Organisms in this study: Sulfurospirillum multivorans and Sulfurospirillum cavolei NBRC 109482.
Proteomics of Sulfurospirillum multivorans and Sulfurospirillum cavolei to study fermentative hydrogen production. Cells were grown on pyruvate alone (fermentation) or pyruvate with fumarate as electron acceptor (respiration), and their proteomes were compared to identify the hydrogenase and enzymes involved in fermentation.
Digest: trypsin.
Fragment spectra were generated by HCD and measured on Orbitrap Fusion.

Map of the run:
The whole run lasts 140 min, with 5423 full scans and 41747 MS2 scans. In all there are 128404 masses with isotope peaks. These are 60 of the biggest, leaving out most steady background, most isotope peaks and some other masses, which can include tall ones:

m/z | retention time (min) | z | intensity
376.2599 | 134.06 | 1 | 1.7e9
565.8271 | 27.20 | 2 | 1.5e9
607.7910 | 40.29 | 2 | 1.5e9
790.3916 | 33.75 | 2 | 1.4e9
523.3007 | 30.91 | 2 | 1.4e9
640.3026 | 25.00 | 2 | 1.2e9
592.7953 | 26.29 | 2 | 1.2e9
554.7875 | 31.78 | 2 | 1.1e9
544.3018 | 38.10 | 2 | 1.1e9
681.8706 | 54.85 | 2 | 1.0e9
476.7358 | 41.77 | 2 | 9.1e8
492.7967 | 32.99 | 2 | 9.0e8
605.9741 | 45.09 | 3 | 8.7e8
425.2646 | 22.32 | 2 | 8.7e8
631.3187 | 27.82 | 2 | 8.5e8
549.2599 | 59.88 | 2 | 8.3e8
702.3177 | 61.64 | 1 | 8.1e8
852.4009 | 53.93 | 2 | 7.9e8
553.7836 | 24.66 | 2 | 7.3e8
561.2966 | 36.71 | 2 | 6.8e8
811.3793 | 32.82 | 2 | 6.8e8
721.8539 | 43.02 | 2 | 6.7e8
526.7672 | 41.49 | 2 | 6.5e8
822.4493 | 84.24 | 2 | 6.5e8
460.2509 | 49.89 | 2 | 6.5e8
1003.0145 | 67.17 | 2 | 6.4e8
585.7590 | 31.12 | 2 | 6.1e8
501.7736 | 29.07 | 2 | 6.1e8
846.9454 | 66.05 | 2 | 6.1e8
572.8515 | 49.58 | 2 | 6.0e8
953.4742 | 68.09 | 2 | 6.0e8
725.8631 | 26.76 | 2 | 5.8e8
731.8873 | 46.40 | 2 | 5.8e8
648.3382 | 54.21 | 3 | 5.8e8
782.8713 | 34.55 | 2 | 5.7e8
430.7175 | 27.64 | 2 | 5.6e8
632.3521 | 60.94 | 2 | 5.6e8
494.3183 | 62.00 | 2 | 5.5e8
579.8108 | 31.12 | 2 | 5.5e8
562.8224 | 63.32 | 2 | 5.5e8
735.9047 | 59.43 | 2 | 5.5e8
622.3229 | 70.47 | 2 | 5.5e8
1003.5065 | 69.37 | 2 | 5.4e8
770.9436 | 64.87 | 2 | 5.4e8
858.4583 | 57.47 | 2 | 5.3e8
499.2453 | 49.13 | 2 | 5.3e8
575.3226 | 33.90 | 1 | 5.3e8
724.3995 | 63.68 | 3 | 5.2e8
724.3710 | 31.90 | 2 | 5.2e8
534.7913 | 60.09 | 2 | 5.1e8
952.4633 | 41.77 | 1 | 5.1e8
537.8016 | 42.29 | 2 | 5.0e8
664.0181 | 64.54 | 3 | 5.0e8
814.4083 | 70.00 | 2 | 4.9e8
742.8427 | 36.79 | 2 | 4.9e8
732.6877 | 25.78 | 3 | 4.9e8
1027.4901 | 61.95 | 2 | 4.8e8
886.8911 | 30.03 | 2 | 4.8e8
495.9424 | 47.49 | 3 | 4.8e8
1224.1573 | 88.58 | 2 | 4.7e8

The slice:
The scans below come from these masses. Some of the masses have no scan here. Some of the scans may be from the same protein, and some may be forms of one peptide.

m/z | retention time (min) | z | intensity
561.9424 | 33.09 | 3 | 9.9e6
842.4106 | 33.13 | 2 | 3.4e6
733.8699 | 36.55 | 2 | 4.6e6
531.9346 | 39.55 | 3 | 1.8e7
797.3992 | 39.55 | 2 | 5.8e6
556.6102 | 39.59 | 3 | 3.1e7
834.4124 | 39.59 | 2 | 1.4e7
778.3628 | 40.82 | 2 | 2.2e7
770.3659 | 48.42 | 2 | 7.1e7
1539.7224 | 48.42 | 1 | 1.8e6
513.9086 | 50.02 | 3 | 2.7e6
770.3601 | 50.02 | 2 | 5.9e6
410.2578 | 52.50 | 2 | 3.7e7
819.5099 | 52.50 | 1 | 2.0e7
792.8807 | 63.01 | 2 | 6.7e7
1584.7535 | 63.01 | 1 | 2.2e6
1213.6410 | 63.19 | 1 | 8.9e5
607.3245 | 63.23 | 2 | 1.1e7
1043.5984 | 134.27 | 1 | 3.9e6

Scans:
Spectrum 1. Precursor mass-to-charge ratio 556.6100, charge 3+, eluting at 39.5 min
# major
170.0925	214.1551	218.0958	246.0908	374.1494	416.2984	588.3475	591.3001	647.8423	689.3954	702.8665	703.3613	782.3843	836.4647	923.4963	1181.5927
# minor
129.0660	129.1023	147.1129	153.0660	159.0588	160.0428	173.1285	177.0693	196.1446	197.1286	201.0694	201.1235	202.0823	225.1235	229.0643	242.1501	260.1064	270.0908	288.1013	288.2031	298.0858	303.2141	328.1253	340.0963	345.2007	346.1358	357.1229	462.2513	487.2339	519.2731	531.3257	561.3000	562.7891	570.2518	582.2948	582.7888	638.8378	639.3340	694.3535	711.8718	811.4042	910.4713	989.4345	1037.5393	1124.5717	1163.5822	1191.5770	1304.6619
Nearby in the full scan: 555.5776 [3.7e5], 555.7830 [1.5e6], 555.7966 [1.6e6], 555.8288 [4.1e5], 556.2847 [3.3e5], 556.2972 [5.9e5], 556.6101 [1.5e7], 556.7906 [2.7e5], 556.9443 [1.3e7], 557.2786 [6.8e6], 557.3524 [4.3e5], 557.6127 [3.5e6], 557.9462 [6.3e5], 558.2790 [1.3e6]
Candidate sequences: {"NMQIGSNSFTGDIRK": 0.99}
Matched peaks: 129.1023 y1-H2O | 147.1129 y1 | 202.0823 internal SN | 214.1551 internal QI-CO | 218.0958 a2 | 229.0643 b2-NH3 | 242.1501 internal QI | 246.0908 b2 | 260.1064 internal MQ | 303.2141 y2 | 345.2007 y6²⁺ | 346.1358 internal GSNS | 357.1229 b3-NH3 | 374.1494 b3 | 416.2984 y3 | 462.2513 y8²⁺ | 487.2339 b4 | 519.2731 y9²⁺ | 531.3257 y4 | 562.7891 y10²⁺ | 582.2948 y11-H2O²⁺ | 582.7888 y11-NH3²⁺ | 588.3475 y5 | 591.3001 y11²⁺ | 638.8378 y12-H2O²⁺ | 639.3340 y12-NH3²⁺ | 647.8423 y12²⁺ | 689.3954 y6 | 702.8665 y13-H2O²⁺ | 703.3613 y13-NH3²⁺ | 711.8718 y13²⁺ | 836.4647 y7 | 923.4963 y8 | 1037.5393 y9 | 1124.5717 y10 | 1163.5822 y11-H2O | 1181.5927 y11

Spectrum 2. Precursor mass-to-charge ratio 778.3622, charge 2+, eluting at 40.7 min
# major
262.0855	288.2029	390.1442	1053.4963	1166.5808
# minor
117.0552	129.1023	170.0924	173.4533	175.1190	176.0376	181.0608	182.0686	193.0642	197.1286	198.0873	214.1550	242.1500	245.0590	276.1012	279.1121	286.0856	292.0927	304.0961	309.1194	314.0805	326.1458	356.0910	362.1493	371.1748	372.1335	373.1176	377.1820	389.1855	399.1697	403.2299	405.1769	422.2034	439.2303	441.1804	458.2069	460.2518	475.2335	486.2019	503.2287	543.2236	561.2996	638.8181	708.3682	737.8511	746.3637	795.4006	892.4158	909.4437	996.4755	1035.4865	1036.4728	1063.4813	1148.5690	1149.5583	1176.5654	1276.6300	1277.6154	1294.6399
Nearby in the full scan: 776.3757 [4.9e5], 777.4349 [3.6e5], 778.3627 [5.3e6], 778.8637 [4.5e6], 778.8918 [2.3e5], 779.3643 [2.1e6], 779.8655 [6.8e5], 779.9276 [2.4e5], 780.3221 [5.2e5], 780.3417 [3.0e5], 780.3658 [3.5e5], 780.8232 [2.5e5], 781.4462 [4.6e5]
Candidate sequences: {"NM[+15.9949]QIGSNSFTGDIR": 0.99}
Matched peaks: 175.1190 y1 | 198.0873 b2-CH4SO | 214.1550 internal QI-CO | 242.1500 internal QI | 245.0590 b2-NH3 | 262.0855 b2 | 276.1012 internal M[+15.9949]Q | 288.2029 y2 | 326.1458 b3-CH4SO | 362.1493 a3 | 372.1335 b3-H2O | 373.1176 b3-NH3 | 389.1855 internal M[+15.9949]QI | 390.1442 b3 | 403.2299 y3 | 439.2303 b4-CH4SO | 460.2518 y4 | 475.2335 a4 | 486.2019 b4-NH3 | 503.2287 b4 | 543.2236 b5-NH3 | 561.2996 y5 | 638.8181 y12-H2O²⁺ | 708.3682 y6 | 746.3637 precursor-CH4SO²⁺ | 795.4006 y7 | 892.4158 y8-NH3 | 909.4437 y8 | 996.4755 y9 | 1035.4865 y10-H2O | 1036.4728 y10-NH3 | 1053.4963 y10 | 1148.5690 y11-H2O | 1149.5583 y11-NH3 | 1166.5808 y11 | 1276.6300 y12-H2O | 1277.6154 y12-NH3 | 1294.6399 y12

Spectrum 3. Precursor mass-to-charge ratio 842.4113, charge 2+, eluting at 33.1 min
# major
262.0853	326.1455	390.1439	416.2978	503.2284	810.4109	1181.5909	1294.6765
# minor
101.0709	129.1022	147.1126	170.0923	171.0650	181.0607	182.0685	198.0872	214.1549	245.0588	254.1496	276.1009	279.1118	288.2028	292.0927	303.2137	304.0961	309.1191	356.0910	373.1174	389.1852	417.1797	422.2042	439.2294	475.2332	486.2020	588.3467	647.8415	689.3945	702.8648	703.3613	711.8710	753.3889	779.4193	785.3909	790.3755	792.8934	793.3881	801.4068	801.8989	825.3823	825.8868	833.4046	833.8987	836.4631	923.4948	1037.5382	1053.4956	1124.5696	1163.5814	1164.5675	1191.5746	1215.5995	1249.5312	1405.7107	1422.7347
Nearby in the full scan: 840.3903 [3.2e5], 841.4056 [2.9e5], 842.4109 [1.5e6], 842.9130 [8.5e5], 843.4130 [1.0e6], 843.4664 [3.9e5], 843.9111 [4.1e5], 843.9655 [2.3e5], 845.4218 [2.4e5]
Relative to scan 1, this peptide measures about 16.00 Da heavier. Recurring here: that scan's y6, y7, y8, y9, y10, y11, y12²⁺ and y13²⁺. Moved by the same mass: scan 1's b2 to 262.0853, b3 to 390.1439, b4 to 503.2284.
Candidate sequences: {"NM[+15.9949]QIGSNSFTGDIRK": 0.99}
Matched peaks: 101.0709 imm. Q | 129.1022 y1-H2O | 147.1126 y1 | 198.0872 b2-CH4SO | 245.0588 b2-NH3 | 262.0853 b2 | 276.1009 internal M[+15.9949]Q | 303.2137 y2 | 326.1455 b3-CH4SO | 373.1174 b3-NH3 | 389.1852 internal M[+15.9949]QI | 390.1439 b3 | 416.2978 y3 | 439.2294 b4-CH4SO | 475.2332 a4 | 486.2020 b4-NH3 | 503.2284 b4 | 588.3467 y5 | 647.8415 y12²⁺ | 689.3945 y6 | 702.8648 y13-H2O²⁺ | 703.3613 y13-NH3²⁺ | 711.8710 y13²⁺ | 753.3889 y14-CH4SO²⁺ | 785.3909 y14²⁺ | 810.4109 precursor-CH4SO²⁺ | 833.4046 precursor-H2O²⁺ | 833.8987 precursor-NH3²⁺ | 836.4631 y7 | 923.4948 y8 | 1037.5382 y9 | 1124.5696 y10 | 1163.5814 y11-H2O | 1164.5675 y11-NH3 | 1181.5909 y11 | 1294.6765 y12 | 1405.7107 y13-NH3 | 1422.7347 y13

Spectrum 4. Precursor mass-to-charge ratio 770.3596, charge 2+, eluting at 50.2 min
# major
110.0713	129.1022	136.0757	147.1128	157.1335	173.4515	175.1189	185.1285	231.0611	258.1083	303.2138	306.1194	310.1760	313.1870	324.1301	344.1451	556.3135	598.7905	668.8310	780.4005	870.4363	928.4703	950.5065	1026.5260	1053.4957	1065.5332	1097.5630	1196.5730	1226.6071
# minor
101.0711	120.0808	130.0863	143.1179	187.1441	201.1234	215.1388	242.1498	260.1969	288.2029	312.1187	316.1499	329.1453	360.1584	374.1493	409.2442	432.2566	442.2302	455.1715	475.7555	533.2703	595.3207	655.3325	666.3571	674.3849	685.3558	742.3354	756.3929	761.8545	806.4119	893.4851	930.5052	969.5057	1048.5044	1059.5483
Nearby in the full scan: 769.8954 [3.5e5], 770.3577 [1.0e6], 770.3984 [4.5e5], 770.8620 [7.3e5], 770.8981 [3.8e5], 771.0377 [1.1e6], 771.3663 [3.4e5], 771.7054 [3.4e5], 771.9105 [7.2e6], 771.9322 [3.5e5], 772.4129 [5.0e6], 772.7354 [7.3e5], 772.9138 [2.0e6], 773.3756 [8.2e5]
Against scan 2, this peptide measures about 16.01 Da lighter. The peaks in common include scan 2's y1, y2 and y10. Shifted by that mass: that scan's b3 to 374.1493.
Candidate sequences: {"NMQIGSNSFTGDIR": 0.90}
Matched peaks: 101.0711 imm. Q | 120.0808 imm. F | 175.1189 y1 | 288.2029 y2 | 374.1493 b3 | 761.8545 precursor-NH3²⁺ | 1053.4957 y10

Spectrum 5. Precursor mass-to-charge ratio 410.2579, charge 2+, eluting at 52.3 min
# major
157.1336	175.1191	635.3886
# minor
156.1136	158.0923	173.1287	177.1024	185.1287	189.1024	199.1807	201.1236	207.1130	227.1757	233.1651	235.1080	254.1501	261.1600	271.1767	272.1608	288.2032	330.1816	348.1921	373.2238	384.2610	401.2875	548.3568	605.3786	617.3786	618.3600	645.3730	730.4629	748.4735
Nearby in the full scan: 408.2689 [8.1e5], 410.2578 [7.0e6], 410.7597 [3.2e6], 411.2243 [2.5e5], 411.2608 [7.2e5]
Candidate sequences: {"ALSFILR": 0.99}
Matched peaks: 157.1336 a2 | 158.0923 y1-NH3 | 173.1287 internal LS-CO | 175.1191 y1 | 185.1287 b2 | 199.1807 internal IL-CO | 201.1236 internal LS | 207.1130 internal SF-CO | 227.1757 internal IL | 233.1651 internal FI-CO | 235.1080 internal SF | 254.1501 b3-H2O | 261.1600 internal FI | 271.1767 y2-NH3 | 272.1608 b3 | 288.2032 y2 | 330.1816 internal LSF-H2O | 348.1921 internal LSF | 384.2610 y3-NH3 | 401.2875 y3 | 548.3568 y4 | 617.3786 y5-H2O | 618.3600 y5-NH3 | 635.3886 y5 | 730.4629 y6-H2O | 748.4735 y6

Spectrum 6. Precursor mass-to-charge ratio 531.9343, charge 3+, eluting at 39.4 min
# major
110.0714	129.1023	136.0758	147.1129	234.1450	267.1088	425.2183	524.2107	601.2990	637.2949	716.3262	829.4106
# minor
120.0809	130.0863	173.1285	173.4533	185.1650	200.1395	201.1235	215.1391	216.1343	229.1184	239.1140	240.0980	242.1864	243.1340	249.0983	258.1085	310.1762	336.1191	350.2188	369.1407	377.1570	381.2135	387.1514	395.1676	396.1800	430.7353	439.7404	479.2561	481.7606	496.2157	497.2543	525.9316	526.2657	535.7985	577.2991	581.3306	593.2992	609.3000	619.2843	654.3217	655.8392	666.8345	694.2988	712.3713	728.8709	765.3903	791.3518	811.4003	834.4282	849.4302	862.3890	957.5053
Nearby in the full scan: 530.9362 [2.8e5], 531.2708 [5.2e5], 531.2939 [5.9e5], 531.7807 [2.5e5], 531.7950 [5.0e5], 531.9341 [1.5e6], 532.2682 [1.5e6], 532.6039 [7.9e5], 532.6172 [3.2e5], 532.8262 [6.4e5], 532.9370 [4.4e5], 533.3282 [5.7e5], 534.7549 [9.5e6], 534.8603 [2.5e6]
Candidate sequences: {"HEQEIKIDGYFSK": 0.99}
Matched peaks: 110.0714 imm. H | 120.0809 imm. F | 129.1023 y1-H2O | 130.0863 y1-NH3 | 136.0758 imm. Y | 147.1129 y1 | 201.1235 internal ID-CO | 215.1391 internal EI-CO | 216.1343 y2-H2O | 229.1184 internal ID | 234.1450 y2 | 239.1140 a2 | 240.0980 internal EQ-H2O | 242.1864 internal IK | 243.1340 internal EI | 249.0983 b2-H2O | 258.1085 internal EQ | 267.1088 b2 | 336.1191 internal DGY | 369.1407 internal EQE-H2O | 377.1570 b3-H2O | 381.2135 y3 | 387.1514 internal EQE | 395.1676 b3 | 430.7353 b7-H2O²⁺ | 439.7404 b7²⁺ | 479.2561 y8²⁺ | 496.2157 a4 | 497.2543 b8²⁺ | 524.2107 b4 | 525.9316 precursor-H2O³⁺ | 526.2657 precursor-NH3³⁺ | 535.7985 y9²⁺ | 601.2990 y5 | 609.3000 a5 | 619.2843 b5-H2O | 637.2949 b5 | 655.8392 y11-NH3²⁺ | 716.3262 y6 | 728.8709 y12²⁺ | 765.3903 b6 | 811.4003 y7-H2O | 829.4106 y7 | 957.5053 y8

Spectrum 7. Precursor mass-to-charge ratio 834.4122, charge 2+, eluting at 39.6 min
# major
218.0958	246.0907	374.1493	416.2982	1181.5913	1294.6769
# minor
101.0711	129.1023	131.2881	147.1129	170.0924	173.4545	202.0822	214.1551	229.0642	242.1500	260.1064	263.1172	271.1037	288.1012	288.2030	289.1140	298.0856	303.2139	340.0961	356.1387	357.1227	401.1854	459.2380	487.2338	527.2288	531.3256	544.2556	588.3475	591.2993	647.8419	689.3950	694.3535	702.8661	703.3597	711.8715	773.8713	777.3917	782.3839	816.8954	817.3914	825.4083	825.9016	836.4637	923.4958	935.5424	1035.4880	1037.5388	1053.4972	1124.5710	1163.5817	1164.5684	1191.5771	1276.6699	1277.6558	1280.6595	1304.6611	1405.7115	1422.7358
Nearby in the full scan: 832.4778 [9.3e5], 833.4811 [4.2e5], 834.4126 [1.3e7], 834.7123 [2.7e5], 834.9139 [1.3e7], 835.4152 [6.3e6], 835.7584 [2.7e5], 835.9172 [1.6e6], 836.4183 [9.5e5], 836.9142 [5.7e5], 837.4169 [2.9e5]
Same neutral mass as scan 1, at another charge and at about the same time. The peaks in common include that scan's y7, y8, y9, y10, y11, y11²⁺, y12²⁺ and y13²⁺.
Candidate sequences: {"NMQIGSNSFTGDIRK": 0.99}
Matched peaks: 101.0711 imm. Q | 129.1023 y1-H2O | 147.1129 y1 | 202.0822 internal SN | 214.1551 internal QI-CO | 218.0958 a2 | 229.0642 b2-NH3 | 242.1500 internal QI | 246.0907 b2 | 260.1064 internal MQ | 271.1037 internal SNS-H2O | 289.1140 internal SNS | 303.2139 y2 | 356.1387 b3-H2O | 357.1227 b3-NH3 | 374.1493 b3 | 416.2982 y3 | 459.2380 a4 | 487.2338 b4 | 527.2288 b5-NH3 | 531.3256 y4 | 544.2556 b5 | 588.3475 y5 | 591.2993 y11²⁺ | 647.8419 y12²⁺ | 689.3950 y6 | 702.8661 y13-H2O²⁺ | 703.3597 y13-NH3²⁺ | 711.8715 y13²⁺ | 777.3917 y14²⁺ | 825.4083 precursor-H2O²⁺ | 825.9016 precursor-NH3²⁺ | 836.4637 y7 | 923.4958 y8 | 1037.5388 y9 | 1124.5710 y10 | 1163.5817 y11-H2O | 1164.5684 y11-NH3 | 1181.5913 y11 | 1276.6699 y12-H2O | 1277.6558 y12-NH3 | 1294.6769 y12 | 1405.7115 y13-NH3 | 1422.7358 y13

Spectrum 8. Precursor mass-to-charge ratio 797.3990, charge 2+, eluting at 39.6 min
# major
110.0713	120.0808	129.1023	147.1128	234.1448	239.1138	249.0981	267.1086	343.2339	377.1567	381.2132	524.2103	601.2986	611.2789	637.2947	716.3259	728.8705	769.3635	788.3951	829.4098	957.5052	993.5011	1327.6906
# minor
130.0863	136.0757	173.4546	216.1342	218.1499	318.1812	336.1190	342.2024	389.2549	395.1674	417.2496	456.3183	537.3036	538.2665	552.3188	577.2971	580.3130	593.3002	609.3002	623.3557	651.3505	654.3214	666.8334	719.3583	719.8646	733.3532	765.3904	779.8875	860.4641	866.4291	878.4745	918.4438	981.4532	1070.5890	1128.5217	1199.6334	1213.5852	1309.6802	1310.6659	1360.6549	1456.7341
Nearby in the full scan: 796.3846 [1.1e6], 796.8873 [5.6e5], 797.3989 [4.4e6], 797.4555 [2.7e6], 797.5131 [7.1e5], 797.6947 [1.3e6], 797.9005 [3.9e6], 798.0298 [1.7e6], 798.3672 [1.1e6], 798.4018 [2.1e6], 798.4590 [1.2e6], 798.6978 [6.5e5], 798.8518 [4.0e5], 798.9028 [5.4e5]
The same neutral mass as scan 6, in a different charge state and at about the same time. The peaks in common include that scan's y1, y2, y3, y5, y6, y7, y8 and y12²⁺.
Candidate sequences: {"HEQEIKIDGYFSK": 0.99}
Matched peaks: 110.0713 imm. H | 120.0808 imm. F | 129.1023 y1-H2O | 130.0863 y1-NH3 | 136.0757 imm. Y | 147.1128 y1 | 216.1342 y2-H2O | 234.1448 y2 | 239.1138 a2 | 249.0981 b2-H2O | 267.1086 b2 | 336.1190 internal DGY | 377.1567 b3-H2O | 381.2132 y3 | 395.1674 b3 | 524.2103 b4 | 601.2986 y5 | 609.3002 a5 | 637.2947 b5 | 716.3259 y6 | 719.8646 y12-H2O²⁺ | 728.8705 y12²⁺ | 765.3904 b6 | 788.3951 precursor-H2O²⁺ | 829.4098 y7 | 860.4641 b7-H2O | 878.4745 b7 | 957.5052 y8 | 993.5011 b8 | 1070.5890 y9 | 1199.6334 y10 | 1213.5852 b10 | 1309.6802 y11-H2O | 1310.6659 y11-NH3 | 1327.6906 y11 | 1360.6549 b11 | 1456.7341 y12

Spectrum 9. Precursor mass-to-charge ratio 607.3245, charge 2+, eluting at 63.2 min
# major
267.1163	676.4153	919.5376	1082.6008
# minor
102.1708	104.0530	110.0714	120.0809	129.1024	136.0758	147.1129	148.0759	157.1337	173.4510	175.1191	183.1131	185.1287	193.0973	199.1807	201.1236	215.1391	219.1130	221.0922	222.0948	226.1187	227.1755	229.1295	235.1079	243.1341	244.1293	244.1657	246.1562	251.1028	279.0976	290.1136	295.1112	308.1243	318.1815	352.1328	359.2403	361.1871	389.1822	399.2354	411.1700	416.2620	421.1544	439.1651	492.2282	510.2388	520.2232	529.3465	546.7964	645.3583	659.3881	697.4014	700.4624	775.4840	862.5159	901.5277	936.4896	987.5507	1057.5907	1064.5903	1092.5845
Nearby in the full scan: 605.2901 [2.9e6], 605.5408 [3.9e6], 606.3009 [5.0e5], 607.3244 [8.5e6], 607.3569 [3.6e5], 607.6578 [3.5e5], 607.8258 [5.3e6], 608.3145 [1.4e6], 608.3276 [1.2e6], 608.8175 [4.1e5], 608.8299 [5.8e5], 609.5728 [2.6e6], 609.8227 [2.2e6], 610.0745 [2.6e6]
Candidate sequences: {"MYGSVFLGIAR": 0.99}
Matched peaks: 104.0530 imm. M | 120.0809 imm. F | 136.0758 imm. Y | 157.1337 internal IA-CO | 175.1191 y1 | 185.1287 internal IA | 193.0973 internal YG-CO | 221.0922 internal YG | 226.1187 internal GSV-H2O | 229.1295 y2-NH3 | 244.1293 internal GSV | 246.1562 y2 | 267.1163 a2 | 290.1136 internal YGS-H2O | 295.1112 b2 | 308.1243 internal YGS | 318.1815 internal FLG | 352.1328 b3 | 359.2403 y3 | 399.2354 y4-NH3 | 411.1700 a4 | 416.2620 y4 | 421.1544 b4-H2O | 439.1651 b4 | 520.2232 b5-H2O | 529.3465 y5 | 659.3881 y6-NH3 | 676.4153 y6 | 775.4840 y7 | 862.5159 y8 | 901.5277 y9-H2O | 919.5376 y9 | 1064.5903 y10-H2O | 1082.6008 y10

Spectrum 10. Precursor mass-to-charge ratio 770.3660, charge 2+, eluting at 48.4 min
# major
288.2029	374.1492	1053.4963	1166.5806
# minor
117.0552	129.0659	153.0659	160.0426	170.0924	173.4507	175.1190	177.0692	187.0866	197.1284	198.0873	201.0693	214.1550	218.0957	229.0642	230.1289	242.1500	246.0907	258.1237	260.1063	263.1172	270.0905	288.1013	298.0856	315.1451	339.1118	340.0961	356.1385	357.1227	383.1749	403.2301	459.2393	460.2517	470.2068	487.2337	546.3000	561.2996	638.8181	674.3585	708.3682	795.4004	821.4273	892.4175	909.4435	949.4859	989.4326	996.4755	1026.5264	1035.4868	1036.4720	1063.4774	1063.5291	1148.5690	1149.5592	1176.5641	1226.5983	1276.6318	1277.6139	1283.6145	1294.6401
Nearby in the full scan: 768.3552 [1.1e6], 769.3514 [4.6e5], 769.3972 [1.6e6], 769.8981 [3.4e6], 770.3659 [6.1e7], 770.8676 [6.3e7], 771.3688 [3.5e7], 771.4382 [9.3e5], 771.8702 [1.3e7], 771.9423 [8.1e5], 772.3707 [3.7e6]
Same precursor as scan 4, but 2 min earlier. The peaks in common include scan 4's b3, y1, y2 and y10.
Candidate sequences: {"NMQIGSNSFTGDIR": 0.99}
Matched peaks: 175.1190 y1 | 214.1550 internal QI-CO | 218.0957 a2 | 229.0642 b2-NH3 | 242.1500 internal QI | 246.0907 b2 | 260.1063 internal MQ | 288.2029 y2 | 356.1385 b3-H2O | 357.1227 b3-NH3 | 374.1492 b3 | 403.2301 y3 | 459.2393 a4 | 460.2517 y4 | 470.2068 b4-NH3 | 487.2337 b4 | 561.2996 y5 | 638.8181 y12-H2O²⁺ | 708.3682 y6 | 795.4004 y7 | 892.4175 y8-NH3 | 909.4435 y8 | 996.4755 y9 | 1035.4868 y10-H2O | 1036.4720 y10-NH3 | 1053.4963 y10 | 1148.5690 y11-H2O | 1149.5592 y11-NH3 | 1166.5806 y11 | 1276.6318 y12-H2O | 1277.6139 y12-NH3 | 1294.6401 y12

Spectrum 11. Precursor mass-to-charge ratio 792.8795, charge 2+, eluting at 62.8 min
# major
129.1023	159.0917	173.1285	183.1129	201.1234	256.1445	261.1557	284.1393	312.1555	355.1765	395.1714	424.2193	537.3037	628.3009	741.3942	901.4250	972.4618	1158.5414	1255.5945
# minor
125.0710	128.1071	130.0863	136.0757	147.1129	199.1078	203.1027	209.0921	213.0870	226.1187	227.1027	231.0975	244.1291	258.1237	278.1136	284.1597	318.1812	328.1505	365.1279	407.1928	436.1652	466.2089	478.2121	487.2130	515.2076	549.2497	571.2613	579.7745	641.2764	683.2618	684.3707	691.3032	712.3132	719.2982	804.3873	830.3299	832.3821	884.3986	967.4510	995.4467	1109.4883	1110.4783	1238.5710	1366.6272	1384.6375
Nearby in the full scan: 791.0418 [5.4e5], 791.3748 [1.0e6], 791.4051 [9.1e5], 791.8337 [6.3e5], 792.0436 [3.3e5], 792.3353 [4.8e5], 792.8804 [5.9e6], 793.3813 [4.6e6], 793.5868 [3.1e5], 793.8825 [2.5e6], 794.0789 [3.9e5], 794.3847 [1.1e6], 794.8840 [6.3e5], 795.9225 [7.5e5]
Candidate sequences: {"VTEPWAC[+57.0215]GFLYNK": 0.99}
Matched peaks: 129.1023 y1-H2O | 130.0863 y1-NH3 | 136.0757 imm. Y | 147.1129 y1 | 159.0917 imm. W | 173.1285 a2 | 183.1129 b2-H2O | 199.1078 internal EP-CO | 201.1234 b2 | 203.1027 internal TE-CO | 209.0921 internal EP-H2O | 213.0870 internal TE-H2O | 227.1027 internal EP | 231.0975 internal TE | 244.1291 y2-NH3 | 256.1445 internal PW-CO | 258.1237 internal WA | 261.1557 y2 | 278.1136 internal YN | 284.1393 internal PW | 312.1555 b3-H2O | 318.1812 internal GFL | 328.1505 internal TEP | 355.1765 internal PWA | 365.1279 internal C[+57.0215]GF | 407.1928 y3-NH3 | 424.2193 y3 | 436.1652 internal AC[+57.0215]GF | 478.2121 internal C[+57.0215]GFL | 515.2076 internal PWAC[+57.0215] | 537.3037 y4 | 571.2613 y9-NH3²⁺ | 579.7745 y9²⁺ | 628.3009 y10²⁺ | 684.3707 y5 | 719.2982 internal PWAC[+57.0215]GF | 741.3942 y6 | 884.3986 y7-NH3 | 901.4250 y7 | 972.4618 y8 | 1158.5414 y9 | 1238.5710 y10-NH3 | 1255.5945 y10 | 1366.6272 y11-H2O | 1384.6375 y11

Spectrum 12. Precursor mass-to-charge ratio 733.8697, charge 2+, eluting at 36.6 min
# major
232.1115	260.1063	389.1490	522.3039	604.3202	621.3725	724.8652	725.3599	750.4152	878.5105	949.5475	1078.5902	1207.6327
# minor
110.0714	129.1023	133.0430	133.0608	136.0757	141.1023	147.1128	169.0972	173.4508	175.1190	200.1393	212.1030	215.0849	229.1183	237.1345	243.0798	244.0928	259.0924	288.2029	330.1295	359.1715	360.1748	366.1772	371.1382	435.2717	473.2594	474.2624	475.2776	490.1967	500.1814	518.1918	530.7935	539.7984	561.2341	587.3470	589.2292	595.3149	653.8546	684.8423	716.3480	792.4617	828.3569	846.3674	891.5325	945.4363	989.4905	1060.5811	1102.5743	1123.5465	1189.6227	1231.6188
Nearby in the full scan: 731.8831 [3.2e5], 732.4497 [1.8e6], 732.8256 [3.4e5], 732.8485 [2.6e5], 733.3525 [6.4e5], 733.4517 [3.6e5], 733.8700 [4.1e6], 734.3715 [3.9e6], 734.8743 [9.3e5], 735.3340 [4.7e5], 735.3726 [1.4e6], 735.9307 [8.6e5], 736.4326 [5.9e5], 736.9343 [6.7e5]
Candidate sequences: {"C[+57.0215]VEEAKEVSFIR": 0.99}
Matched peaks: 133.0430 a1 | 175.1190 y1 | 200.1393 internal AK | 229.1183 internal VE | 232.1115 a2 | 259.0924 internal EE | 260.1063 b2 | 288.2029 y2 | 330.1295 internal EEA | 371.1382 b3-H2O | 389.1490 b3 | 435.2717 y3 | 475.2776 y8²⁺ | 490.1967 a4 | 500.1814 b4-H2O | 518.1918 b4 | 522.3039 y4 | 530.7935 y9-H2O²⁺ | 539.7984 y9²⁺ | 561.2341 a5 | 589.2292 b5 | 595.3149 y10-H2O²⁺ | 604.3202 y10²⁺ | 621.3725 y5 | 653.8546 y11²⁺ | 724.8652 precursor-H2O²⁺ | 725.3599 precursor-NH3²⁺ | 750.4152 y6 | 828.3569 b7-H2O | 846.3674 b7 | 878.5105 y7 | 945.4363 b8 | 949.5475 y8 | 1060.5811 y9-H2O | 1078.5902 y9 | 1189.6227 y10-H2O | 1207.6327 y10

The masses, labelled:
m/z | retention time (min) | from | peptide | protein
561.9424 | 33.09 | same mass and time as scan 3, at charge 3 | NM[+15.9949]QIGSNSFTGDIRK | hyfB
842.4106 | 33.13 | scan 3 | NM[+15.9949]QIGSNSFTGDIRK | hyfB
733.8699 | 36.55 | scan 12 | C[+57.0215]VEEAKEVSFIR | hyfB
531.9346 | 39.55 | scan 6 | HEQEIKIDGYFSK | hyfB
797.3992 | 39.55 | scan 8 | HEQEIKIDGYFSK | hyfB
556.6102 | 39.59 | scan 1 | NMQIGSNSFTGDIRK | hyfB
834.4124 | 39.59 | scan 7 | NMQIGSNSFTGDIRK | hyfB
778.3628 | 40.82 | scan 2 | NM[+15.9949]QIGSNSFTGDIR | hyfB
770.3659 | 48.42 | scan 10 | NMQIGSNSFTGDIR | hyfB
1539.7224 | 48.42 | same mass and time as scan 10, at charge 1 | NMQIGSNSFTGDIR | hyfB
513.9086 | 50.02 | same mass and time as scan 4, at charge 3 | NMQIGSNSFTGDIR | hyfB
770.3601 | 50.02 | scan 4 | NMQIGSNSFTGDIR | hyfB
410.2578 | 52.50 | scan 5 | ALSFILR | hyfB
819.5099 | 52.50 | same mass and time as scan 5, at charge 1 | ALSFILR | hyfB
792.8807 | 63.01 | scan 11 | VTEPWAC[+57.0215]GFLYNK | hyfB
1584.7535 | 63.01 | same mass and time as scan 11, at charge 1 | VTEPWAC[+57.0215]GFLYNK | hyfB
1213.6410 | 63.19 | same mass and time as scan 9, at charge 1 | MYGSVFLGIAR | hyfB
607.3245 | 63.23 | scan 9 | MYGSVFLGIAR | hyfB
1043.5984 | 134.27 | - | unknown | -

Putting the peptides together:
- Scans 1, 2, 3, 4, 5, 6, 7, 8, 9, 10, 11 and 12: 7 peptides of Hydrogenase-4 component B, membrane subunit (hyfB, A0AA86E077). These scans cover residues 438-448, 452-463 and 539-586 of its 646 residues.